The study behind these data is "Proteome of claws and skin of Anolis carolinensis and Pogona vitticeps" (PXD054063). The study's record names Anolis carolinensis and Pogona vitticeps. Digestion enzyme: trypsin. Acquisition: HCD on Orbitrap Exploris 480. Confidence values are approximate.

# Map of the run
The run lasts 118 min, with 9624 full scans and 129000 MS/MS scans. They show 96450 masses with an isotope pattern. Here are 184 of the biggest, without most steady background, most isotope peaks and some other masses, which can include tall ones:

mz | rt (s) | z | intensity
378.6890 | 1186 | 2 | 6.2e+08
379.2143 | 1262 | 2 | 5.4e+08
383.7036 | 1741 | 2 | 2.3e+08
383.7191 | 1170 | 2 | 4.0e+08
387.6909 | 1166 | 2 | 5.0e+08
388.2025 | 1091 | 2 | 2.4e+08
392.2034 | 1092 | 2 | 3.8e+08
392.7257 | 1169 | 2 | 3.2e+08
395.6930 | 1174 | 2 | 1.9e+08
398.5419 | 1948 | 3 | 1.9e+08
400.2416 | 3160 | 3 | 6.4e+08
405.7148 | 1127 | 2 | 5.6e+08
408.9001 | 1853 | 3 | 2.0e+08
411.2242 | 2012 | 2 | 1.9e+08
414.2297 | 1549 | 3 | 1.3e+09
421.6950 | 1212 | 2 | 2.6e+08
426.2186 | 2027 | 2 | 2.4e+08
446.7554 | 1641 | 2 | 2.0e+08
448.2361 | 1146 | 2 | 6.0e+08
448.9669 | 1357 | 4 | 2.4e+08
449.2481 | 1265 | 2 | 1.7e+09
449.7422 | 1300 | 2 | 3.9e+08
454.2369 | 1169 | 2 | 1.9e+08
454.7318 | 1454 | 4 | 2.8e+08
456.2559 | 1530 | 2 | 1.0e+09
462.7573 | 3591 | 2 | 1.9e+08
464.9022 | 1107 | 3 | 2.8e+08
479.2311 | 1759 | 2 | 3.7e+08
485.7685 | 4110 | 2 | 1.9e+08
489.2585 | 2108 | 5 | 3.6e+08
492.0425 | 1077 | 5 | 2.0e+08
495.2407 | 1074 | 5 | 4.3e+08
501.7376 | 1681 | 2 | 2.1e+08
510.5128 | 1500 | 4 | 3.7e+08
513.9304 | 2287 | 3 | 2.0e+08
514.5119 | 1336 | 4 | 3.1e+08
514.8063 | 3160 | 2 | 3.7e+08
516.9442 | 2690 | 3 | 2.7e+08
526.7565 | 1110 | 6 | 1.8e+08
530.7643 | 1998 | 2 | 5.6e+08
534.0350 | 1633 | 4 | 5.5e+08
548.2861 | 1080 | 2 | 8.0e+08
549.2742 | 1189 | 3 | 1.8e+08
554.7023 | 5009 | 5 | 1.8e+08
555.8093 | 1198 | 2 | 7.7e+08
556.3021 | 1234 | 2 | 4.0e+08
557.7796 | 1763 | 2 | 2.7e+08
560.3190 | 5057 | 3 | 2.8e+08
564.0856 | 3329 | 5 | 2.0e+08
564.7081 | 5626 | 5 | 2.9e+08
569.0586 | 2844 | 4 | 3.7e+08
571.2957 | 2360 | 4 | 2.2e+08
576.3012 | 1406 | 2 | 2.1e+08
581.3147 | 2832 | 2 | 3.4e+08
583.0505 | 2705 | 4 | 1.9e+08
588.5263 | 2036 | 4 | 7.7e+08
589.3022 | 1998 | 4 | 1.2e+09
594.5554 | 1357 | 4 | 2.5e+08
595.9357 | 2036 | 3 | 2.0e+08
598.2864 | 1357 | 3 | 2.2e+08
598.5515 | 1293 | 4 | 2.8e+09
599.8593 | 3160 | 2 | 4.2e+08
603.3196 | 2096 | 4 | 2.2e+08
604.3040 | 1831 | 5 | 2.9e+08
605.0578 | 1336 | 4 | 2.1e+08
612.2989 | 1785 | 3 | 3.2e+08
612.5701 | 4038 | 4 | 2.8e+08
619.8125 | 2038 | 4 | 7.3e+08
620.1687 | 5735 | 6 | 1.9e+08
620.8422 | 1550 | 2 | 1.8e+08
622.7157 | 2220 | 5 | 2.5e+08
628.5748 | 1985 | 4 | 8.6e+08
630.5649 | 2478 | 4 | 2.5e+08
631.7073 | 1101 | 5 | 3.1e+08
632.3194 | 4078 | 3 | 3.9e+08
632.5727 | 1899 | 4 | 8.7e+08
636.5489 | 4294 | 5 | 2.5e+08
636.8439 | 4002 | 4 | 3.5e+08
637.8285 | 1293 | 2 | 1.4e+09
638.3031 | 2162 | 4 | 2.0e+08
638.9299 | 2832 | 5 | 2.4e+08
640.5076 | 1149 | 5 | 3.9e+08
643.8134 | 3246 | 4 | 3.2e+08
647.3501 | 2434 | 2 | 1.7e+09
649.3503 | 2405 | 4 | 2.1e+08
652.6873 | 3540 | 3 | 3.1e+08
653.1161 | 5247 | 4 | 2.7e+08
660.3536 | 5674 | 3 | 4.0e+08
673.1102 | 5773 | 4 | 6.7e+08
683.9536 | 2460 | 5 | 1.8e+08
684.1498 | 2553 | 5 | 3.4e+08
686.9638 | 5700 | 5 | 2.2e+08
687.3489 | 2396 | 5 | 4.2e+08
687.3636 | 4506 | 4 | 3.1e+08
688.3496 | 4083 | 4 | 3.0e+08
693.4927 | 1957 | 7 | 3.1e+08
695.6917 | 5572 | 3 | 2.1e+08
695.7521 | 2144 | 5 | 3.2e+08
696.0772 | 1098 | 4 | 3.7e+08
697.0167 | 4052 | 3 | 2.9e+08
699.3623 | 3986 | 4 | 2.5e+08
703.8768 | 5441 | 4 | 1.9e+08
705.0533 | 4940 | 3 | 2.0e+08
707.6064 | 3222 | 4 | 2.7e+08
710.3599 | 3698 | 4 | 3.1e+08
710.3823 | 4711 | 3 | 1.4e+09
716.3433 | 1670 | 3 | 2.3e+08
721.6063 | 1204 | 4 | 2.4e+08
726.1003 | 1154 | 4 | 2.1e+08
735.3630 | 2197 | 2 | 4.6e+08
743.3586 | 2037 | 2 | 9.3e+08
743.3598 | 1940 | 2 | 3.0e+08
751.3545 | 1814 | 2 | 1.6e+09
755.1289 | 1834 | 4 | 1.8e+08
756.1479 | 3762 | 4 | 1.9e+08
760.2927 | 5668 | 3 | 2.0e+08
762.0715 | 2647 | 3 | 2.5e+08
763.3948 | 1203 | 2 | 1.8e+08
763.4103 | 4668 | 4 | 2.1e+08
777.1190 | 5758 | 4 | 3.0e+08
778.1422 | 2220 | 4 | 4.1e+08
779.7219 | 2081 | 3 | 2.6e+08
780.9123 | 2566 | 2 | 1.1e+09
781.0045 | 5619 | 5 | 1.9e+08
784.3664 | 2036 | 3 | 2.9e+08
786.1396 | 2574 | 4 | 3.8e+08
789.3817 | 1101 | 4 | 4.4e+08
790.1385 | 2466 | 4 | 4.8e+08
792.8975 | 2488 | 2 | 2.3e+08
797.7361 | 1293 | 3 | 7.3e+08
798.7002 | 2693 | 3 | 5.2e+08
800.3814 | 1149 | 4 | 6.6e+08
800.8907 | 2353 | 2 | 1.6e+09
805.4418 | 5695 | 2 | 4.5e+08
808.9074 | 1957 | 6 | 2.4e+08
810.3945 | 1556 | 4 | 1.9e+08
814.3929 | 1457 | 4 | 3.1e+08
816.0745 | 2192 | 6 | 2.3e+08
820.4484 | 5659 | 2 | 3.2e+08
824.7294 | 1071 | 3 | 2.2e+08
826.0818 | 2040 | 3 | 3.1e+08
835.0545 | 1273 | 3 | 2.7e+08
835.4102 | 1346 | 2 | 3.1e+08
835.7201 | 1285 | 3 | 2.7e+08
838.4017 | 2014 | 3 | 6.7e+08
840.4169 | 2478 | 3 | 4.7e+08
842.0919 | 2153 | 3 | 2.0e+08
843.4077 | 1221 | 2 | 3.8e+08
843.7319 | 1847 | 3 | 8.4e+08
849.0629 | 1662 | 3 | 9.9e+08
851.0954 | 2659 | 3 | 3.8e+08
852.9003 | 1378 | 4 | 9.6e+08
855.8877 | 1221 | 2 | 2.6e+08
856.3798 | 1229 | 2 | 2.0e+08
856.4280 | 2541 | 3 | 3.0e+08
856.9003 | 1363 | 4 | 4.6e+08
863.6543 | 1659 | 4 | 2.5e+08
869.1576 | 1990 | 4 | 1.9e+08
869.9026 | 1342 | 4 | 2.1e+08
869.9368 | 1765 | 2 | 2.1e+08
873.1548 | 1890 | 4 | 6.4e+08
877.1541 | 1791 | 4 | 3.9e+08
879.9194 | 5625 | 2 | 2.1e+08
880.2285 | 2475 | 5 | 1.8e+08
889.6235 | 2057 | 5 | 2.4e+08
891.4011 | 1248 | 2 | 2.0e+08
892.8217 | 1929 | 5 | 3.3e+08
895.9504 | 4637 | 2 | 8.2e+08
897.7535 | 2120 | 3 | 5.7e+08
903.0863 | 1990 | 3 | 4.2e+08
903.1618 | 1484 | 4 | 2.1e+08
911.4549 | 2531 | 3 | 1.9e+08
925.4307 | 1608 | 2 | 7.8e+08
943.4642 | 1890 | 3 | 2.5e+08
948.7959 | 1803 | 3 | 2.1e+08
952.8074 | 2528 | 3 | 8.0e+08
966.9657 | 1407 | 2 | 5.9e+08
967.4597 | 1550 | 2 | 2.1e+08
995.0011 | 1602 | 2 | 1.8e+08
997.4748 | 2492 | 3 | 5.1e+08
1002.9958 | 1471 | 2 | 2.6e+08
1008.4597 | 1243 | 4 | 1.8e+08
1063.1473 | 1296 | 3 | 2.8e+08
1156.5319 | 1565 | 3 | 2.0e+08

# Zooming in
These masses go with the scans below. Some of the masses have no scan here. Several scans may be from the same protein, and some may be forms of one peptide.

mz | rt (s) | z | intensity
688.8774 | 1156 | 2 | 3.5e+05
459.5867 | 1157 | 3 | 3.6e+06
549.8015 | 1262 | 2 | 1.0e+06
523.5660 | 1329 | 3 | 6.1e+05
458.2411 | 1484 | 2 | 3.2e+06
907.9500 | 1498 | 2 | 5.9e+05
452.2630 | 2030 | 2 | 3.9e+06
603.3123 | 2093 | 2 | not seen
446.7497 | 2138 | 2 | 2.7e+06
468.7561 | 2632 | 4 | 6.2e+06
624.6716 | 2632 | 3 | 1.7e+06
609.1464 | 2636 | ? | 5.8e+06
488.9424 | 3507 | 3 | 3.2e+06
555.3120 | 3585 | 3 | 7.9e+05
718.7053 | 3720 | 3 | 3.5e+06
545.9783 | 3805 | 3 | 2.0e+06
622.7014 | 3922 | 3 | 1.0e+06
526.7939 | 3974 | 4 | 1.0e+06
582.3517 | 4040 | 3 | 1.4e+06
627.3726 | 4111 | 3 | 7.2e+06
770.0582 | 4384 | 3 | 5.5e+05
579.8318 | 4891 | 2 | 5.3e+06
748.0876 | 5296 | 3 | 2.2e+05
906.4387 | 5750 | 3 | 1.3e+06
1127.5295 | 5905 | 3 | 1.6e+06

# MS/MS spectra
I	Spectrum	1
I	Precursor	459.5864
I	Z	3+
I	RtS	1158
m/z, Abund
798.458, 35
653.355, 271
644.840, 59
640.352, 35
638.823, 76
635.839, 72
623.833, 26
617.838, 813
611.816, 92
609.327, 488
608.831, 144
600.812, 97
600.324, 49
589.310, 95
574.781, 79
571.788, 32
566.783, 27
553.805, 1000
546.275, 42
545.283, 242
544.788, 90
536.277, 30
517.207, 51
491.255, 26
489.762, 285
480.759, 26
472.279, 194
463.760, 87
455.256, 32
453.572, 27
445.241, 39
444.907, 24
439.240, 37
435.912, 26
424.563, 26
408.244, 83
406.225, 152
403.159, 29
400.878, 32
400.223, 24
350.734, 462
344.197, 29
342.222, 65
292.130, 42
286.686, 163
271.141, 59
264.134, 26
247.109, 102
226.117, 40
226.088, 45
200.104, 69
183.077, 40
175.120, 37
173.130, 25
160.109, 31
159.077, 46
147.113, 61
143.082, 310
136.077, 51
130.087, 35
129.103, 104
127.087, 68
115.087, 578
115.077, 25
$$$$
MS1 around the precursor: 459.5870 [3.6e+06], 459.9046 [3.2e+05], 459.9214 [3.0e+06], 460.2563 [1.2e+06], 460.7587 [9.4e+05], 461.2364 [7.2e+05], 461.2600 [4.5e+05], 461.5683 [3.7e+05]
Fragment ions: 147.113: y1 | 350.734: y5 2+ | 408.244: y6 2+ | 472.279: y7 2+ | 553.805: y8 2+ | 617.838: y9 2+ | 653.355: y10 2+ | 143.082: b2 | 271.141: b3 | 129.103: y1-H2O | 130.087: y1-NH3 | 342.222: y5-NH3 2+ | 798.458: y6-NH3 | 463.760: y7-NH3 2+ | 608.831: y9-H2O 2+ | 609.327: y9-NH3 2+ | 644.840: y10-NH3 2+ | 115.087: a2 | 200.104: int AQ | 264.134: int QY-CO | 292.130: int QY | 136.077: imm(Y)
Proposed peptide: AAQYQDQRLRK (99%)
Source protein: Complement C3 (C3, A0ABM5FQH8)

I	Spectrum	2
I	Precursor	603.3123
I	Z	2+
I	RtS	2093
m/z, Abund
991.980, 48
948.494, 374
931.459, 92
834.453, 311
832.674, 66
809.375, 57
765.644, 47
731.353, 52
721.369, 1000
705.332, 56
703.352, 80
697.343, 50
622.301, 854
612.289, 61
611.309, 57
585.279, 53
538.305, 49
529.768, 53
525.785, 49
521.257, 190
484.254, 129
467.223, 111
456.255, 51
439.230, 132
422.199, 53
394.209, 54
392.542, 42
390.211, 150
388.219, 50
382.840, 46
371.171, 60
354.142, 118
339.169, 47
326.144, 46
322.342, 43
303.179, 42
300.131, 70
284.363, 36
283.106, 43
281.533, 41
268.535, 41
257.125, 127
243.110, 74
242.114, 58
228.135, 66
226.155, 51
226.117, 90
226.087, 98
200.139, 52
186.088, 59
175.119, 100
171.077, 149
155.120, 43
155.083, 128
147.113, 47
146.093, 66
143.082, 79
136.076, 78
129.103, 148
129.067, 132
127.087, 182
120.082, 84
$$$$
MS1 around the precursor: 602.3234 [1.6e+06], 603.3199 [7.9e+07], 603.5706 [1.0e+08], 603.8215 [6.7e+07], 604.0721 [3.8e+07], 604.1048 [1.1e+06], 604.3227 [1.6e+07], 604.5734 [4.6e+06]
Fragment ions: 175.119: y1 | 303.179: y2 | 390.211: y3 | 521.257: y4 | 622.301: y5 | 721.369: y6 | 834.453: y7 | 948.494: y8 | 129.067: b2 | 257.125: b3 | 371.171: b4 | 484.254: b5 | 703.352: y6-H2O | 931.459: y8-NH3 | 354.142: b4-NH3 | 467.223: b5-NH3 | 456.255: a5 | 186.088: int GQ | 200.139: int NL-CO | 228.135: int NL | 243.110: int QN | 300.131: int GQN
Proposed peptide: AGQNLVTMSQR selected as M+1 (99%)
Source protein: Complement C3 (C3, A0ABM5FQH8)

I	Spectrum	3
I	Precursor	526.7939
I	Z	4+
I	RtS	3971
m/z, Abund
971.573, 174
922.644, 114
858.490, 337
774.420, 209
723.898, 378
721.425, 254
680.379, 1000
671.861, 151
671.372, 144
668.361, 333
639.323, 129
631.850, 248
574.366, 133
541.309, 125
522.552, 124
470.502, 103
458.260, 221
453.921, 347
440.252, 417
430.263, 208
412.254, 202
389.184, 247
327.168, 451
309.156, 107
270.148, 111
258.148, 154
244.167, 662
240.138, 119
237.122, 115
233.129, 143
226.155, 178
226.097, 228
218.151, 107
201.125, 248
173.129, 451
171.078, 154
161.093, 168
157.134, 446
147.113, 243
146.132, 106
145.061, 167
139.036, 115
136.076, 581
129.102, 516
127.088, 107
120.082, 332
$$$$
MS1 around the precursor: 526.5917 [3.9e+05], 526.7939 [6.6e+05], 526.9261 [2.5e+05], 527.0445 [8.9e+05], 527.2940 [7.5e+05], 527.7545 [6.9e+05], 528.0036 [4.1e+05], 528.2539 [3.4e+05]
Fragment ions: 147.113: y1 | 244.167: y2 | 574.366: y5 | 721.425: y6 | 858.490: y7 | 971.573: y8 | 631.850: y10 2+ | 680.379: y11 2+ | 453.921: y11 3+ | 723.898: y12 2+ | 774.420: y13 2+ | 145.061: b2 | 258.148: b3 | 458.260: b5 | 129.102: y1-H2O | 226.155: y2-H2O | 541.309: y9-H2O 2+ | 671.372: y11-H2O 2+ | 671.861: y11-NH3 2+ | 240.138: b3-H2O | 327.168: b4-H2O | 440.252: b5-H2O | 173.129: int IS-CO | 201.125: int IS | 389.184: int PYQ | 120.082: imm(F) | 136.076: imm(Y)
Proposed peptide: SGISIVTSPYQIHFTKTPK (99%)
Source protein: Complement C3 (C3, A0ABM5FQH8)

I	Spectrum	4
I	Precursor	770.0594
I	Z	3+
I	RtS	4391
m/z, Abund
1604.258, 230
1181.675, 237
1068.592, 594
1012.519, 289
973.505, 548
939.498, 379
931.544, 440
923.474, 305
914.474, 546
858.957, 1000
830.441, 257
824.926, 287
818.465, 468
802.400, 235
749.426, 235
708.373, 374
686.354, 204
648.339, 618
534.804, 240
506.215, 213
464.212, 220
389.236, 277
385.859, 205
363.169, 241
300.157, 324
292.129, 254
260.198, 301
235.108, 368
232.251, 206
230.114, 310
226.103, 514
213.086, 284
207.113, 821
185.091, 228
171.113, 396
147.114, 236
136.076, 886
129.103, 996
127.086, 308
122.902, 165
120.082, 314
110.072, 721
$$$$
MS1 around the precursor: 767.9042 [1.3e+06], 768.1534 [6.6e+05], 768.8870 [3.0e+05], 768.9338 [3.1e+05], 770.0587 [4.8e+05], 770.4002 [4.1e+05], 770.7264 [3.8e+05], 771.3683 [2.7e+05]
Fragment ions: 147.114: y1 | 260.198: y2 | 389.236: y3 | 818.465: y8 | 931.544: y9 | 1068.592: y10 | 534.804: y10 2+ | 1181.675: y11 | 830.441: y16 2+ | 858.957: y17 2+ | 973.505: y19 2+ | 235.108: b2 | 363.169: b3 | 464.212: b4 | 129.103: y1-H2O | 914.474: y18-NH3 2+ | 207.113: a2 | 171.113: int AV | 230.114: int QT | 292.129: int YQ | 110.072: imm(H) | 136.076: imm(Y)
Proposed peptide: AYQTQGGSGNYLHLAVSATELK (99%)
Source protein: Complement C3 (C3, A0ABM5FQH8)

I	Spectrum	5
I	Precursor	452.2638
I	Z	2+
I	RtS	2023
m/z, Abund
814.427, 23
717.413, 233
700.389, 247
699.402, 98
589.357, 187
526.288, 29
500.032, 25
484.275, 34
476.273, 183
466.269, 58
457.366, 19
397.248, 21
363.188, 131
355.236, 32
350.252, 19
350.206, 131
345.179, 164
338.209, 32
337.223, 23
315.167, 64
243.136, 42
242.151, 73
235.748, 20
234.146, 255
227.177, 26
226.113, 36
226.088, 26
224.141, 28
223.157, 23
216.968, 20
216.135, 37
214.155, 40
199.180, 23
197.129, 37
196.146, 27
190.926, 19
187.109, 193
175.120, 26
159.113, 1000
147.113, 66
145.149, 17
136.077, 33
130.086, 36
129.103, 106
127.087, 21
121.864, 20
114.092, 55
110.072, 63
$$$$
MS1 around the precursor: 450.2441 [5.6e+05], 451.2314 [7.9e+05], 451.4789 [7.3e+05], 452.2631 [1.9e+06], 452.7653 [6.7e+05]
Fragment ions: 147.113: y1 | 234.146: y2 | 363.188: y3 | 476.273: y4 | 589.357: y5 | 717.413: y6 | 187.109: b2 | 315.167: b3 | 129.103: y1-H2O | 130.086: y1-NH3 | 216.135: y2-H2O | 345.179: y3-H2O | 699.402: y6-H2O | 700.389: y6-NH3 | 350.206: y6-H2O 2+ | 159.113: a2 | 199.180: int LI-CO | 214.155: int QL-CO | 227.177: int LI | 242.151: int QL | 243.136: int IE | 355.236: int QLI | 484.275: int QLIE
Proposed peptide: SVQLIESK (99%)
Source protein: Complement C3 (C3, A0ABM5FQH8)

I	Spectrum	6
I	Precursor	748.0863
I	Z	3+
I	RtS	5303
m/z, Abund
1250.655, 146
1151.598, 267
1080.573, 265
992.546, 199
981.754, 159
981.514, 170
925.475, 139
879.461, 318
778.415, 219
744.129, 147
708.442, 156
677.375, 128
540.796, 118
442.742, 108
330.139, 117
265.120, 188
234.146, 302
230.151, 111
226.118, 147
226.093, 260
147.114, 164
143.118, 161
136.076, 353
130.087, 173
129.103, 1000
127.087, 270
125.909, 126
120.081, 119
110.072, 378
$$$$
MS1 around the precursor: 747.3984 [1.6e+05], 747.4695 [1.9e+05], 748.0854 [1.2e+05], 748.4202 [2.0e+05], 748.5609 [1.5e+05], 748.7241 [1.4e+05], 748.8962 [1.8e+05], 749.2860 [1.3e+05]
Fragment ions: 147.114: y1 | 234.146: y2 | 677.375: y6 | 778.415: y7 | 879.461: y8 | 992.546: y9 | 708.442: b6 | 1080.573: b10 | 540.796: b10 2+ | 1151.598: b11 | 1250.655: b12 | 129.103: y1-H2O | 130.087: y1-NH3 | 127.087: b2-NH3 2+
Proposed peptide: RIPIVEGEGEAVLTTAMLQSK (90%)
Source protein: Complement C3 (C3, A0ABM5FQH8)

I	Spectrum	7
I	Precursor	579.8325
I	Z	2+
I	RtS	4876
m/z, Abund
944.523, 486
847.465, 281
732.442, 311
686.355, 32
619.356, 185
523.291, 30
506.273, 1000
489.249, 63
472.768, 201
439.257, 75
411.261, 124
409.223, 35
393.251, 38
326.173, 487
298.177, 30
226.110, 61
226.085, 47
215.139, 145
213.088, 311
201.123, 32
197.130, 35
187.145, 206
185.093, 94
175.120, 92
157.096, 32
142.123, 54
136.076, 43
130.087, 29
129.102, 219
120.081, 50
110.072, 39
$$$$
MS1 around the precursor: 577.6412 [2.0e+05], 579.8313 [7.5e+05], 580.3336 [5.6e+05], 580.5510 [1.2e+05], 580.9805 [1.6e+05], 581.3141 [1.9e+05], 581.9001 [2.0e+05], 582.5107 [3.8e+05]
Fragment ions: 175.120: y1 | 409.223: y3 | 506.273: y4 | 619.356: y5 | 732.442: y6 | 847.465: y7 | 944.523: y8 | 472.768: y8 2+ | 523.291: y9 2+ | 215.139: b2 | 489.249: y4-NH3 | 197.130: b2-H2O | 187.145: a2 | 157.096: int PS-CO | 185.093: int PS | 213.088: int PD | 298.177: int IPS | 326.173: int PDL | 411.261: int LIPS | 439.257: int PDLI | 120.081: imm(F)
Proposed peptide: ITPDLIPSFR (99%)
Source protein: Complement C3 (C3, A0ABM5FQH8)

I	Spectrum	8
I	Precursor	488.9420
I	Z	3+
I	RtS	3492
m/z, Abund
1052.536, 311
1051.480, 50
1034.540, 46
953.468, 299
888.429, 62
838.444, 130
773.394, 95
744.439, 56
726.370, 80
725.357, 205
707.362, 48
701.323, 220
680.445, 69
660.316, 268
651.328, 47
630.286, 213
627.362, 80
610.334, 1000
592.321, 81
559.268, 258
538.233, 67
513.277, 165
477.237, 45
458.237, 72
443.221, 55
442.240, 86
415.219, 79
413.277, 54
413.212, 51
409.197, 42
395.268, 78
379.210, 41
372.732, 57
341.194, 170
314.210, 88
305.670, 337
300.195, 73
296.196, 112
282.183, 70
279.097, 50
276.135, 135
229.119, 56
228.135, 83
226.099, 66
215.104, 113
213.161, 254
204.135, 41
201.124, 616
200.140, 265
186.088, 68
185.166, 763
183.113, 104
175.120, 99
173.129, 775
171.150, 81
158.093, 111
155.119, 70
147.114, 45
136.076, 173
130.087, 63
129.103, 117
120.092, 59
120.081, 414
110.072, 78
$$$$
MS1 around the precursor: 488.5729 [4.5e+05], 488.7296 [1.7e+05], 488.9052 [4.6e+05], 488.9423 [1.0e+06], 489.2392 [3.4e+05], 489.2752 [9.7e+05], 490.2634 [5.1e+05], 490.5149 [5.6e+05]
Fragment ions: 147.114: y1 | 204.135: y2 | 341.194: y3 | 442.240: y4 | 513.277: y5 | 610.334: y6 | 305.670: y6 2+ | 725.357: y7 | 838.444: y8 | 953.468: y9 | 477.237: y9 2+ | 1052.536: y10 | 213.161: b2 | 314.210: b3 | 413.277: b4 | 627.362: b6 | 129.103: y1-H2O | 130.087: y1-NH3 | 592.321: y6-H2O | 1034.540: y10-H2O | 296.196: b3-H2O | 395.268: b4-H2O | 185.166: a2 | 173.129: int VT-CO | 183.113: int VT-H2O | 201.124: int VT | 215.104: int VD | 229.119: int DL | 282.183: int VTV-H2O | 300.195: int VTV | 415.219: int TVVD | 110.072: imm(H)
Proposed peptide: LVTVVDLDPATHGK (99%)
Source protein: Complement C3 (C3, A0ABM5FQH8)

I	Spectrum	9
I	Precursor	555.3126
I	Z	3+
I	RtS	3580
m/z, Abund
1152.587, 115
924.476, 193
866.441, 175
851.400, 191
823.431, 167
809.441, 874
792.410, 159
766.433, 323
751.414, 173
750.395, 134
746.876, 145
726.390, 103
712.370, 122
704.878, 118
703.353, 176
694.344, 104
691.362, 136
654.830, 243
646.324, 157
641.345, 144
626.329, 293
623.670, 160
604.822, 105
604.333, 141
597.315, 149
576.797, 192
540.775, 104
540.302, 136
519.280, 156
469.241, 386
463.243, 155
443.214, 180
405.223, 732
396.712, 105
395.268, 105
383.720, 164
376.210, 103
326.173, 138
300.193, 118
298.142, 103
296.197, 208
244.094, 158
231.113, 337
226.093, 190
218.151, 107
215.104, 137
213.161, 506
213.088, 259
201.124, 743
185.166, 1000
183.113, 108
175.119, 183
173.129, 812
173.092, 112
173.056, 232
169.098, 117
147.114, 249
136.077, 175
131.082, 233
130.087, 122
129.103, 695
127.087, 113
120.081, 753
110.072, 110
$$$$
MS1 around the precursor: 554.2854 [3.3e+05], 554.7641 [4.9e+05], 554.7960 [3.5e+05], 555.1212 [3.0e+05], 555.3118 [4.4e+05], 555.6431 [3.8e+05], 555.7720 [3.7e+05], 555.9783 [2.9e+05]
Relative to scan 8, the neutral mass is about 199.11 Da heavier. The peaks in common include scan 8's b2. Shifted by that mass, divided by the ion's charge: scan 8's y3 to 540.302 (y4 here), y4 to 641.345 (y5 here), y6 to 809.441 (y7 here), y6 2+ to 405.223 (y7 2+ here), y7 to 924.476 (y8 here).
Fragment ions: 175.119: y1 | 540.302: y4 | 641.345: y5 | 809.441: y7 | 405.223: y7 2+ | 924.476: y8 | 519.280: y9 2+ | 1152.587: y10 | 576.797: y10 2+ | 626.329: y11 2+ | 726.390: y13 2+ | 213.161: b2 | 792.410: y7-NH3 | 396.712: y7-NH3 2+ | 296.197: b3-H2O | 395.268: b4-H2O | 185.166: a2 | 300.193: int VTV | 326.173: int LDP | 443.214: int VDLD | 110.072: imm(H)
Proposed peptide: LVTVVDLDPATHGK[Carbamyl]R (90%)
Source protein: Complement C3 (C3, A0ABM5FQH8)

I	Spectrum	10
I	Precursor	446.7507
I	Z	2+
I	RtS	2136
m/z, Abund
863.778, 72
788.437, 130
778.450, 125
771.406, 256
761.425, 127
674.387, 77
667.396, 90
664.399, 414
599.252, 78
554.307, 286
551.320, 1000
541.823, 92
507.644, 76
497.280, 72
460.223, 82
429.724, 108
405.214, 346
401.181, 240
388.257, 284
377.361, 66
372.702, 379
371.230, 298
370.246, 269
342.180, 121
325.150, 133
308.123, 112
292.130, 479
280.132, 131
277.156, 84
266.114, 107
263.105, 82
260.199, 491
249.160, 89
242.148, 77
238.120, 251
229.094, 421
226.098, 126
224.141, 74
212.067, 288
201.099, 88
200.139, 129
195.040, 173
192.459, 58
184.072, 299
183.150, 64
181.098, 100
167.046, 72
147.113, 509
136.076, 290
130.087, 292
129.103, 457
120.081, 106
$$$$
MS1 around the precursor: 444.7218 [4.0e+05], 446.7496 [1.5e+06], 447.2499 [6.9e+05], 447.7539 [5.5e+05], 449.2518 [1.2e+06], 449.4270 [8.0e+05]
Fragment ions: 147.113: y1 | 260.199: y2 | 388.257: y3 | 551.320: y4 | 664.399: y5 | 778.450: y6 | 229.094: b2 | 342.180: b3 | 129.103: y1-H2O | 130.087: y1-NH3 | 370.246: y3-H2O | 371.230: y3-NH3 | 761.425: y6-NH3 | 212.067: b2-NH3 | 325.150: b3-NH3 | 201.099: a2 | 242.148: int QI | 249.160: int LY-CO | 277.156: int LY | 292.130: int YQ | 405.214: int LYQ | 136.076: imm(Y)
Proposed peptide: NNLYQIK (99%)
Source protein: Complement C3 (C3, A0ABM5FQH8)

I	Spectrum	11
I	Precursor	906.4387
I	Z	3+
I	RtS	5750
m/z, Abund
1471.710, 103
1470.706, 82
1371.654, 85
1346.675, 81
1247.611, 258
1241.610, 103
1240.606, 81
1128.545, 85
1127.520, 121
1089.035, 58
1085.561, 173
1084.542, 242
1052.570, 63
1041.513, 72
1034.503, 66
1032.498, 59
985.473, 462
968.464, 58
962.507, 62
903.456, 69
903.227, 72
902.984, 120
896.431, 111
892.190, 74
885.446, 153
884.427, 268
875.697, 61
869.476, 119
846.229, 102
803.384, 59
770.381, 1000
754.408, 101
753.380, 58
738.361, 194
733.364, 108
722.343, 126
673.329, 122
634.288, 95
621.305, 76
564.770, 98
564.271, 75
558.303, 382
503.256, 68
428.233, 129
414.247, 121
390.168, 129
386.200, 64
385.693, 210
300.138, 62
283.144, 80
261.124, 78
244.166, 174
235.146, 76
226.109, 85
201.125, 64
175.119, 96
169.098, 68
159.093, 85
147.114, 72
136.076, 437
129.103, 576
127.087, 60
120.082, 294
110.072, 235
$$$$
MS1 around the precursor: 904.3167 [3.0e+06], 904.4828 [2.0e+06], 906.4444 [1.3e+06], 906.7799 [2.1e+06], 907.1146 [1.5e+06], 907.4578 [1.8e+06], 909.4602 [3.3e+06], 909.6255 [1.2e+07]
Fragment ions: 175.119: y1 | 414.247: y4 | 558.303: y6 | 673.329: y7 | 770.381: y8 | 385.693: y8 2+ | 884.427: y9 | 985.473: y10 | 1084.542: y11 | 1247.611: y12 | 1346.675: y13 | 738.361: b6 | 1127.520: b9 | 564.271: b9 2+ | 1240.606: b10 | 1371.654: b11 | 1470.706: b12 | 283.144: a2 | 169.098: int PA | 201.125: int VT | 261.124: int PY | 300.138: int PAM | 390.168: int PYE | 428.233: int KPAM | 634.288: int PYELM | 733.364: int PYELMV | 120.082: imm(F) | 136.076: imm(Y) | 564.770: b9 2+ 13C | 1241.610: b10 13C | 1471.710: b12 13C
Proposed peptide: YFKPAMPYELMVYVTNPDGSPAAR (90%)
Source protein: Complement C3 (C3, A0ABM5FQH8)

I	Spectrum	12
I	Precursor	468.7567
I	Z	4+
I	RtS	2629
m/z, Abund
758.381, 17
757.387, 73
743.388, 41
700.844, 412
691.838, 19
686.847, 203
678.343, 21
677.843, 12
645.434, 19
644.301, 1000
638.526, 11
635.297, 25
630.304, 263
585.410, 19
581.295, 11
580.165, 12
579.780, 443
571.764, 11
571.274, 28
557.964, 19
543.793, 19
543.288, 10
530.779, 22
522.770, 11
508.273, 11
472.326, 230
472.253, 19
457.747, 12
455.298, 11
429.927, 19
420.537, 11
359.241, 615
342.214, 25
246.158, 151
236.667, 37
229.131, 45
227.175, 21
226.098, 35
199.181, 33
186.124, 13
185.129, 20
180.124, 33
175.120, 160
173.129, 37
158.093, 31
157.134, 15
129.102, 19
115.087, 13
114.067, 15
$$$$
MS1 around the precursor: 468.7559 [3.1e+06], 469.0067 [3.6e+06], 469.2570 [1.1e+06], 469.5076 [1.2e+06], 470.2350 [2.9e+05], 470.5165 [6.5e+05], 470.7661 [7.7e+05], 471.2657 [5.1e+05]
Fragment ions: 175.120: y1 | 246.158: y2 | 359.241: y3 | 180.124: y3 2+ | 472.326: y4 | 236.667: y4 2+ | 585.410: y5 | 557.964: y14 3+ | 472.253: b4 | 543.288: b5 | 758.381: b7 | 457.747: b8 2+ | 579.780: b10 2+ | 644.301: b11 2+ | 700.844: b12 2+ | 757.387: b13 2+ | 158.093: y1-NH3 | 229.131: y2-NH3 | 342.214: y3-NH3 | 455.298: y4-NH3 | 635.297: b11-H2O 2+ | 691.838: b12-H2O 2+ | 173.129: a2 | 157.134: int LA-CO | 185.129: int LA | 199.181: int LI-CO | 227.175: int LI
Proposed peptide: SIRDASQREDELILAR (99%)
Source protein: Complement C3 (C3, A0ABM5FQH8)

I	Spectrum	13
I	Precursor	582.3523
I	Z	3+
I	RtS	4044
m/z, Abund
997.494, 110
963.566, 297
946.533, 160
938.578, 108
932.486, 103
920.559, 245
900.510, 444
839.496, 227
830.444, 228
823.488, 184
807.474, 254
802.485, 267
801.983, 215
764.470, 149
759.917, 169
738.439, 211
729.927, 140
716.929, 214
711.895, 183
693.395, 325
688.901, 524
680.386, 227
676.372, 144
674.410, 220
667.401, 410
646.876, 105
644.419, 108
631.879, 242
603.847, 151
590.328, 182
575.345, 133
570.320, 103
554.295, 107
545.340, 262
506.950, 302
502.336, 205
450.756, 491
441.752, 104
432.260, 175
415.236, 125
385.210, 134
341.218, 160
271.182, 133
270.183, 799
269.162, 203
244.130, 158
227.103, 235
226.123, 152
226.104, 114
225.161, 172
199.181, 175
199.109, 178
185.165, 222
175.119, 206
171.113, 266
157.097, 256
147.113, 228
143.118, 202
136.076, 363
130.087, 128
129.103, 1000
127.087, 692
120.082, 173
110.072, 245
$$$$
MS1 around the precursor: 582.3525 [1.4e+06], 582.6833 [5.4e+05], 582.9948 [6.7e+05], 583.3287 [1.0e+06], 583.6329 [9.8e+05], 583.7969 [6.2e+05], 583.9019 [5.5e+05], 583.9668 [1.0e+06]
Fragment ions: 147.113: y1 | 432.260: y3 | 545.340: y4 | 644.419: y5 | 807.474: y6 | 963.566: y8 | 603.847: y10 2+ | 688.901: y12 2+ | 738.439: y13 2+ | 823.488: y15 2+ | 157.097: b2 | 270.183: b3 | 839.496: b9 | 938.578: b10 | 130.087: y1-NH3 | 415.236: y3-NH3 | 946.533: y8-NH3 | 680.386: y12-NH3 2+ | 729.927: y13-NH3 2+ | 764.470: b8-H2O | 920.559: b10-H2O | 129.103: a2 | 143.118: int GL-CO | 171.113: int GL | 244.130: int DK | 341.218: int GLVA | 385.210: int VAVD | 136.076: imm(Y)
Proposed peptide: VGLVAVDKGVYVLNK[Carbamyl]K (90%)
Source protein: Complement C3 (C3, A0ABM5FQH8)

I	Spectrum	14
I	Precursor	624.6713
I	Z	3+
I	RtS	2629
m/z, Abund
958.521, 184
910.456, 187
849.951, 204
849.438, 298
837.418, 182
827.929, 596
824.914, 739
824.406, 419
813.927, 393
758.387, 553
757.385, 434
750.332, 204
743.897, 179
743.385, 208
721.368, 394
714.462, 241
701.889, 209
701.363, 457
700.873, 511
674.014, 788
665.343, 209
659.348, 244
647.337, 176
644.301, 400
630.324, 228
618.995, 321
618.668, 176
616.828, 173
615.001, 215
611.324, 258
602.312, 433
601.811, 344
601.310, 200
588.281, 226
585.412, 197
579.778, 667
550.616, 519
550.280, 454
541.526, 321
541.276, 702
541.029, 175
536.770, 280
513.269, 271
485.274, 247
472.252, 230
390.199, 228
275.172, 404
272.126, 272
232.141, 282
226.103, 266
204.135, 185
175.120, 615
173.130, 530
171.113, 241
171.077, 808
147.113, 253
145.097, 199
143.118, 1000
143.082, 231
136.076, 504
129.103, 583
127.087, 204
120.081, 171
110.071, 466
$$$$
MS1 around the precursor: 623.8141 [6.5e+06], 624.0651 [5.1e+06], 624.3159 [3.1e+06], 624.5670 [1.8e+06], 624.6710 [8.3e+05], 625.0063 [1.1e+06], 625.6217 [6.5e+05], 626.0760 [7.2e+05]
Same neutral mass as scan 12, at another charge and at about the same time. Recurring here: that scan's b4, b7, b10 2+, b11 2+, b13 2+, y1 and y5.
Fragment ions: 175.120: y1 | 585.412: y5 | 714.462: y6 | 958.521: y8 | 700.873: y12 2+ | 472.252: b4 | 630.324: b6 | 758.387: b7 | 579.778: b10 2+ | 644.301: b11 2+ | 757.385: b13 2+ | 813.927: b14 2+ | 849.438: b15 2+ | 827.929: y14-NH3 2+ | 513.269: b9-H2O 2+ | 173.130: a2 | 618.668: precursor-H2O 3+ | 618.995: precursor-NH3 3+
Proposed peptide: SIRDASQREDELILAR (99%)
Source protein: Complement C3 (C3, A0ABM5FQH8)

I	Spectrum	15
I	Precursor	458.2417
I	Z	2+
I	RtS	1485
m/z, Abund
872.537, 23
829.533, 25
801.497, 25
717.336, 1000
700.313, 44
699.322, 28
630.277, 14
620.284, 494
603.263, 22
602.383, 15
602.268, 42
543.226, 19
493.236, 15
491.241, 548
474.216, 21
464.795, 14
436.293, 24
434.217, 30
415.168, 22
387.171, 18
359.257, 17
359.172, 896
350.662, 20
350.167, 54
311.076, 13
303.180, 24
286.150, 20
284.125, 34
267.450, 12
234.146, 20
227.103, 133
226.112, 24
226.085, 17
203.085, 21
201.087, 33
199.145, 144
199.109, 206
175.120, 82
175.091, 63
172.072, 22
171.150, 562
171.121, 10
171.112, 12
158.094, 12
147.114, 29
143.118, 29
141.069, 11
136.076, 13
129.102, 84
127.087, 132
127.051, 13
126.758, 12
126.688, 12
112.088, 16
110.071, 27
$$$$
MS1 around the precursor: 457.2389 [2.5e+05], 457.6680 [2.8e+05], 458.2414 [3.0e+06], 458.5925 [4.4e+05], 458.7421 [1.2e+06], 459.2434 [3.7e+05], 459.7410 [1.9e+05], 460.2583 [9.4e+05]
Fragment ions: 175.120: y1 | 303.180: y2 | 434.217: y3 | 491.241: y4 | 620.284: y5 | 717.336: y6 | 359.172: y6 2+ | 199.145: b2 | 158.094: y1-NH3 | 286.150: y2-NH3 | 474.216: y4-NH3 | 602.268: y5-H2O | 603.263: y5-NH3 | 699.322: y6-H2O | 700.313: y6-NH3 | 350.167: y6-H2O 2+ | 350.662: y6-NH3 2+ | 171.150: a2 | 199.109: int PE-CO | 227.103: int PE | 284.125: int PEG | 415.168: int PEGM | 543.226: int PEGMQ | 112.088: imm(R-NH3)
Proposed peptide: VVPEGMQR (99%)
Source protein: Complement C3 (C3, A0ABM5FQH8)

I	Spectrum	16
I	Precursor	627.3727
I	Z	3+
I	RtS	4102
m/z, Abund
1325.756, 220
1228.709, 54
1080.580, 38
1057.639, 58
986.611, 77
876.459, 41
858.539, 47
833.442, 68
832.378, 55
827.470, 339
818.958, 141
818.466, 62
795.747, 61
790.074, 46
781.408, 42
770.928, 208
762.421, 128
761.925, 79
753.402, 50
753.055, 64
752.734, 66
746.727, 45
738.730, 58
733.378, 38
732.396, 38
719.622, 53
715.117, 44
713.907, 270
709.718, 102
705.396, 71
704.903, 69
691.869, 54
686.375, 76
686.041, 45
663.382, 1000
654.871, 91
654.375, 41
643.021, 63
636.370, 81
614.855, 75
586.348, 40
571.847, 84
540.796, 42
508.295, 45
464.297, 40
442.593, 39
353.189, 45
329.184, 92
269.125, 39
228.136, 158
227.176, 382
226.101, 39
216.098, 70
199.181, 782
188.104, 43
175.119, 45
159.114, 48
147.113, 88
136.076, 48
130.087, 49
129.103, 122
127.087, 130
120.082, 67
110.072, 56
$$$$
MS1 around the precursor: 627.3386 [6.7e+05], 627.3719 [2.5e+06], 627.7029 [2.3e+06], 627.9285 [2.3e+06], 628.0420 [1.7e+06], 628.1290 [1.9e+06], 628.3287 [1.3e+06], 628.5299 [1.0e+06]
Fragment ions: 147.113: y1 | 858.539: y7 | 986.611: y8 | 1057.639: y9 | 586.348: y10 2+ | 1228.709: y11 | 614.855: y11 2+ | 1325.756: y12 | 663.382: y12 2+ | 713.907: y13 2+ | 770.928: y14 2+ | 827.470: y15 2+ | 227.176: b2 | 129.103: y1-H2O | 130.087: y1-NH3 | 654.375: y12-H2O 2+ | 654.871: y12-NH3 2+ | 704.903: y13-H2O 2+ | 705.396: y13-NH3 2+ | 761.925: y14-H2O 2+ | 762.421: y14-NH3 2+ | 818.466: y15-H2O 2+ | 818.958: y15-NH3 2+ | 199.181: a2 | 188.104: int NT-CO | 216.098: int NT | 228.136: int LN | 269.125: int PGN | 329.184: int LNT
Proposed peptide: LILNTPGNAQELRITVK (99%)
Source protein: Complement C3 (C3, A0ABM5FQH8)

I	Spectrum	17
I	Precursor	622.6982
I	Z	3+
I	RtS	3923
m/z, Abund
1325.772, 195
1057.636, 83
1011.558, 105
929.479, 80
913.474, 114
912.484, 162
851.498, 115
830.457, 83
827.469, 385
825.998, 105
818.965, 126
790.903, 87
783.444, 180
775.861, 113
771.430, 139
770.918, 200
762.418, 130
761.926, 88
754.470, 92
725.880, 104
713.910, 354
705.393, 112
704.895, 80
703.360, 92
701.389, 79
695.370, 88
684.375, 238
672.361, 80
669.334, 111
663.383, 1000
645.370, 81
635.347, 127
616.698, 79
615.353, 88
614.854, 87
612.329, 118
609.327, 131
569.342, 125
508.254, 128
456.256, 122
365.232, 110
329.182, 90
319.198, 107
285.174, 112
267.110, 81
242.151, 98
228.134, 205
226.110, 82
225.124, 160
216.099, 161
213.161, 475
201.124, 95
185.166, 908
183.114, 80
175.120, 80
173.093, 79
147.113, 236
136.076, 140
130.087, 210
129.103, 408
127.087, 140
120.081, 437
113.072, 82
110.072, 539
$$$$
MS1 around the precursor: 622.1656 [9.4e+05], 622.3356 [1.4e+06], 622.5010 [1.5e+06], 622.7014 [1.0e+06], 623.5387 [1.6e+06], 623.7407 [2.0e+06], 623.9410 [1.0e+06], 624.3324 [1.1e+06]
Fragment ions: 147.113: y1 | 1057.636: y9 | 614.854: y11 2+ | 1325.772: y12 | 663.383: y12 2+ | 713.910: y13 2+ | 770.918: y14 2+ | 827.469: y15 2+ | 213.161: b2 | 129.103: y1-H2O | 130.087: y1-NH3 | 704.895: y13-H2O 2+ | 705.393: y13-NH3 2+ | 761.926: y14-H2O 2+ | 762.418: y14-NH3 2+ | 818.965: y15-NH3 2+ | 695.370: b13-NH3 2+ | 851.498: b16-H2O 2+ | 185.166: a2 | 616.698: precursor-H2O 3+ | 183.114: int TV-H2O | 201.124: int TV | 216.099: int NT | 228.134: int LN | 329.182: int LNT | 615.353: y11 2+ 13C
Proposed peptide: LVLNTPGNAQELRITVK (90%)
Source protein: a variant or close relative of Complement C3 (C3, A0ABM5FQH8)

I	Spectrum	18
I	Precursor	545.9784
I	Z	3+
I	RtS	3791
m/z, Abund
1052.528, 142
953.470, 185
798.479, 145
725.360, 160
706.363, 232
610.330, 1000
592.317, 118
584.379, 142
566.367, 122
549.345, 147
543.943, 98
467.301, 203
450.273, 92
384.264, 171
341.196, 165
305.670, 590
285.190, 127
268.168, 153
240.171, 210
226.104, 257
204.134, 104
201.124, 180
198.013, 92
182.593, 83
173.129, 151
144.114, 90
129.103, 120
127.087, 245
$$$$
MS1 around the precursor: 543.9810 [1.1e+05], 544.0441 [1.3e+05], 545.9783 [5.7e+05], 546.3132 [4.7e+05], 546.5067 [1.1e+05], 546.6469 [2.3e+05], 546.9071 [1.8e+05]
Compared with scan 8, the neutral mass is about 171.11 Da heavier. Recurring here: that scan's y2, y3, y6, y6 2+, y7, y9 and y10. Moved by the same mass: scan 8's b2 to 384.264 (b3 here), b4 to 584.379 (b5 here), b6 to 798.479 (b7 here).
Fragment ions: 204.134: y2 | 341.196: y3 | 610.330: y6 | 305.670: y6 2+ | 725.360: y7 | 953.470: y9 | 1052.528: y10 | 285.190: b2 | 384.264: b3 | 584.379: b5 | 798.479: b7 | 129.103: y1-H2O | 592.317: y6-H2O | 268.168: b2-NH3 | 467.301: b4-H2O | 566.367: b5-H2O | 144.114: a1 | 173.129: int VT-CO | 201.124: int VT
Proposed peptide: [Carbamyl]-KLVTVVDLDPATHGK (50%) or K[Carbamyl]LVTVVDLDPATHGK (35%)
These differ only in where the modification sits.
Source protein: Complement C3 (C3, A0ABM5FQH8)

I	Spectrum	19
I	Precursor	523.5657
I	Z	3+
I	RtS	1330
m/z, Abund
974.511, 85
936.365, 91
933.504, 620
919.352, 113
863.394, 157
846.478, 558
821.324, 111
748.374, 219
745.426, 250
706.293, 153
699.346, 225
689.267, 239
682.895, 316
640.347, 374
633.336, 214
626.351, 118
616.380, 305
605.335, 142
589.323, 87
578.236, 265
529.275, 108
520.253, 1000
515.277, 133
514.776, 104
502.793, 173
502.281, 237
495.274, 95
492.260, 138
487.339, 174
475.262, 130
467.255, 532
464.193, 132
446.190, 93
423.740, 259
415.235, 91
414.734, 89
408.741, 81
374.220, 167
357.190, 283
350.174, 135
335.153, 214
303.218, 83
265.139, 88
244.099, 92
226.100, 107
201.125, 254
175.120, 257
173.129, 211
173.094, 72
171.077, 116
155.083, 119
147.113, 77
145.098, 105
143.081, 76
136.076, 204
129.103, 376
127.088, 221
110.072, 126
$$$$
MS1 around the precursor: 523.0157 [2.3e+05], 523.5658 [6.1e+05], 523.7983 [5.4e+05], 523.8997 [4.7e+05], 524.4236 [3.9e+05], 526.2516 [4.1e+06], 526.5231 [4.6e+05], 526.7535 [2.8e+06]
Fragment ions: 175.120: y1 | 335.153: y2 | 464.193: y3 | 578.236: y4 | 706.293: y5 | 821.324: y6 | 936.365: y7 | 357.190: b3 | 520.253: b4 | 633.336: b5 | 748.374: b6 | 863.394: b7 | 446.190: y3-H2O | 689.267: y5-NH3 | 492.260: a4 | 136.076: imm(Y)
Proposed peptide: RAEYIDDQNEC[Carbamidomethyl]R (99%)
Source protein: Complement C3 (C3, A0ABM5FQH8)

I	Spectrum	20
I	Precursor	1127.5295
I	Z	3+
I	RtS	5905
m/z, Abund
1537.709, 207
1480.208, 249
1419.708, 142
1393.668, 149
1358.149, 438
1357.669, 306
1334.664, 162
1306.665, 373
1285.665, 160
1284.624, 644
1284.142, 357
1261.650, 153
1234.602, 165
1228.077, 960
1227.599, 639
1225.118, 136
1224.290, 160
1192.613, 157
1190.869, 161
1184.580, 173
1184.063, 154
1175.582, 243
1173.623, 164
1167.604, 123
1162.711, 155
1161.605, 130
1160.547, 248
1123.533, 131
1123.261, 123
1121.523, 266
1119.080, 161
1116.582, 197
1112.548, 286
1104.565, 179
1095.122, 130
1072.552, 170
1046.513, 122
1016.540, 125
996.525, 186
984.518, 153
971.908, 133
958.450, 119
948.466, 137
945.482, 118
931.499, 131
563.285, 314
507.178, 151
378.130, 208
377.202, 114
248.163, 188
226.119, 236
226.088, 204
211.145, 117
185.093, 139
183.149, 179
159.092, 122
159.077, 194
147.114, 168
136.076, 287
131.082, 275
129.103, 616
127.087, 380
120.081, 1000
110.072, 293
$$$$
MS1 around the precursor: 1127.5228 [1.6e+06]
Fragment ions: 147.114: y1 | 248.163: y2 | 377.202: y3 | 563.285: y4 | 1175.582: y9 | 1184.063: y19 2+ | 1227.599: y20 2+ | 1284.142: y21 2+ | 1357.669: y22 2+ | 159.077: b2 | 129.103: y1-H2O | 131.082: a2 | 378.130: int FDD | 507.178: int FDDE | 120.081: imm(F) | 159.092: imm(W)
Proposed peptide: SAFDDEFLSDEDIVSRTEFPESWLWETK selected as M+2 (90%)
Source protein: Complement C3 (C3, A0ABM5FQH8)

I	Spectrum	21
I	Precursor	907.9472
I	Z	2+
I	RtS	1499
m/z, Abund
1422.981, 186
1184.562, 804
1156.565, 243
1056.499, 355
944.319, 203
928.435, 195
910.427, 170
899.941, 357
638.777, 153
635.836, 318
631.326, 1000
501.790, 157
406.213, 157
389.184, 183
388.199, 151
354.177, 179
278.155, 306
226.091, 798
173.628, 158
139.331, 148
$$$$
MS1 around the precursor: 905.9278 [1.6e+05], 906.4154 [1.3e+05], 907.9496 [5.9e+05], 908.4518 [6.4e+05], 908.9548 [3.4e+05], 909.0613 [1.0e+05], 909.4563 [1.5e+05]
Fragment ions: 278.155: y2 | 406.213: y3 | 631.326: y6 | 635.836: y11 2+ | 928.435: b9 | 1056.499: b10 | 1184.562: b11 | 388.199: y3-H2O | 389.184: y3-NH3 | 910.427: b9-H2O | 1156.565: a11 | 354.177: int QQP
Proposed peptide: GATEADNRIQQPGAQMK (90%)
Source protein: Complement C3 (C3, A0ABM5FQH8)

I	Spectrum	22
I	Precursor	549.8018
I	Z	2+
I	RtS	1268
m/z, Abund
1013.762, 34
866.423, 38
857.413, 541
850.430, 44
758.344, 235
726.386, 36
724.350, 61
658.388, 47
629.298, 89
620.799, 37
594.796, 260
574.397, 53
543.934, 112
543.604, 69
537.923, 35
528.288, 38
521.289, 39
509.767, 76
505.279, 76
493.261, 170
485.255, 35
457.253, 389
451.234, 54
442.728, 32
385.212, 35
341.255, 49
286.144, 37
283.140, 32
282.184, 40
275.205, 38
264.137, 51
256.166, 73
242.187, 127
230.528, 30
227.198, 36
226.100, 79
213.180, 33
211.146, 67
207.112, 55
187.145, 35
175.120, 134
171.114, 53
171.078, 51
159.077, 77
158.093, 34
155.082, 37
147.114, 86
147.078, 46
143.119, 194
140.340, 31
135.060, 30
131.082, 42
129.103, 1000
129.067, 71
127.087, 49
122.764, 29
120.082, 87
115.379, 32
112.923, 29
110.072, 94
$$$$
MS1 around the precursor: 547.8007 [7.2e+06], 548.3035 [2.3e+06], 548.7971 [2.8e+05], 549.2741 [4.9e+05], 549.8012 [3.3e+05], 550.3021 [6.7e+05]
Fragment ions: 175.120: y1 | 457.253: y4 | 629.298: y6 | 758.344: y7 | 857.413: y8 | 493.261: y9 2+ | 242.187: b2 | 341.255: b3 | 158.093: y1-NH3 | 283.140: int PNA
Proposed peptide: IKVEGDPNAR (95%)
Source protein: Complement C3 (C3, A0ABM5FQH8)

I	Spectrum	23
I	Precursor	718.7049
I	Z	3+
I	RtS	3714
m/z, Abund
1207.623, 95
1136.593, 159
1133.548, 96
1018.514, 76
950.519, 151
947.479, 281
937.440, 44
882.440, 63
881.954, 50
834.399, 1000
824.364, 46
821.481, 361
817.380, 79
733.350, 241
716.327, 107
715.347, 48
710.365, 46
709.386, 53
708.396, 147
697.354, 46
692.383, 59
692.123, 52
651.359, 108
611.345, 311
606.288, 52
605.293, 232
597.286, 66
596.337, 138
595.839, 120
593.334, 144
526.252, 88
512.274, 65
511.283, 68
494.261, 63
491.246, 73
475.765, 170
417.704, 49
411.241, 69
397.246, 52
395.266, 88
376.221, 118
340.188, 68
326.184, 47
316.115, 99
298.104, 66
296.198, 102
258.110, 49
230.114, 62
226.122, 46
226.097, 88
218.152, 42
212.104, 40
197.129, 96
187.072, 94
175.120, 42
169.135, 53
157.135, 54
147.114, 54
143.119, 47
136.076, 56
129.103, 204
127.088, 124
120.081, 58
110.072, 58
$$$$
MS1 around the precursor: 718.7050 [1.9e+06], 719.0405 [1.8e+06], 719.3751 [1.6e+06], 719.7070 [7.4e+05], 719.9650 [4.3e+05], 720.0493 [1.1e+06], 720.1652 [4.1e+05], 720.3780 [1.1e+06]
Fragment ions: 147.114: y1 | 218.152: y2 | 376.221: y4 | 491.246: y5 | 605.293: y6 | 733.350: y7 | 834.399: y8 | 417.704: y8 2+ | 947.479: y9 | 1018.514: y10 | 1133.548: y11 | 197.129: b2 | 296.198: b3 | 395.266: b4 | 611.345: b6 | 708.396: b7 | 821.481: b8 | 950.519: b9 | 1136.593: b11 | 1207.623: b12 | 129.103: y1-H2O | 715.347: y7-H2O | 716.327: y7-NH3 | 817.380: y8-NH3 | 593.334: b6-H2O | 169.135: a2 | 187.072: int AD | 212.104: int TQ-H2O | 230.114: int TQ | 258.110: int ADA | 298.104: int EAD-H2O | 316.115: int EAD | 340.188: int EPI | 512.274: int PVVSE | 526.252: int PIEAD | 597.286: int PIEADA
Proposed peptide: VPVVSEPIEADAITQNDGTAK (95%)
Source protein: Complement C3 (C3, A0ABM5FQH8)

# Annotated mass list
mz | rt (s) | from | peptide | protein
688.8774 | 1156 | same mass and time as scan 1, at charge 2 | AAQYQDQRLRK | Complement C3 (A0ABM5FQH8)
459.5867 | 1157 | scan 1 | AAQYQDQRLRK | Complement C3 (A0ABM5FQH8)
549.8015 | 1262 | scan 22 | IKVEGDPNAR | Complement C3 (A0ABM5FQH8)
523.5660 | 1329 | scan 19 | RAEYIDDQNEC[Carbamidomethyl]R | Complement C3 (A0ABM5FQH8)
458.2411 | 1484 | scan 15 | VVPEGMQR | Complement C3 (A0ABM5FQH8)
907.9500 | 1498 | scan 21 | GATEADNRIQQPGAQMK | Complement C3 (A0ABM5FQH8)
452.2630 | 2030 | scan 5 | SVQLIESK | Complement C3 (A0ABM5FQH8)
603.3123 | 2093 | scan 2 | AGQNLVTMSQR selected as M+1 | Complement C3 (A0ABM5FQH8)
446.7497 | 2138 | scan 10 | NNLYQIK | Complement C3 (A0ABM5FQH8)
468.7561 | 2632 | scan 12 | SIRDASQREDELILAR | Complement C3 (A0ABM5FQH8)
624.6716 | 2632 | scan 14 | SIRDASQREDELILAR | Complement C3 (A0ABM5FQH8)
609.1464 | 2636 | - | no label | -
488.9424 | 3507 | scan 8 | LVTVVDLDPATHGK | Complement C3 (A0ABM5FQH8)
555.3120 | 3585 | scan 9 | LVTVVDLDPATHGK[Carbamyl]R | Complement C3 (A0ABM5FQH8)
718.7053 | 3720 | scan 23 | VPVVSEPIEADAITQNDGTAK | Complement C3 (A0ABM5FQH8)
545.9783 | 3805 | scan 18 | [Carbamyl]-KLVTVVDLDPATHGK (site uncertain) | Complement C3 (A0ABM5FQH8)
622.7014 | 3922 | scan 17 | LVLNTPGNAQELRITVK | a variant or close relative of Complement C3 (A0ABM5FQH8)
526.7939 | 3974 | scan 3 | SGISIVTSPYQIHFTKTPK | Complement C3 (A0ABM5FQH8)
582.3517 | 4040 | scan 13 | VGLVAVDKGVYVLNK[Carbamyl]K | Complement C3 (A0ABM5FQH8)
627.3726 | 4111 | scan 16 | LILNTPGNAQELRITVK | Complement C3 (A0ABM5FQH8)
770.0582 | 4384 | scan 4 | AYQTQGGSGNYLHLAVSATELK | Complement C3 (A0ABM5FQH8)
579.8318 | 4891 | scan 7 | ITPDLIPSFR | Complement C3 (A0ABM5FQH8)
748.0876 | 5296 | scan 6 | RIPIVEGEGEAVLTTAMLQSK | Complement C3 (A0ABM5FQH8)
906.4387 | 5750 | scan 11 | YFKPAMPYELMVYVTNPDGSPAAR | Complement C3 (A0ABM5FQH8)
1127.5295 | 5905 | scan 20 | SAFDDEFLSDEDIVSRTEFPESWLWETK selected as M+2 | Complement C3 (A0ABM5FQH8)

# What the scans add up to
- Scans 1, 2, 3, 4, 5, 6, 7, 8, 9, 10, 11, 12, 13, 14, 15, 16, 17, 18, 19, 20, 21, 22 and 23: 22 peptides of Complement C3 (C3, A0ABM5FQH8) or of its close relatives.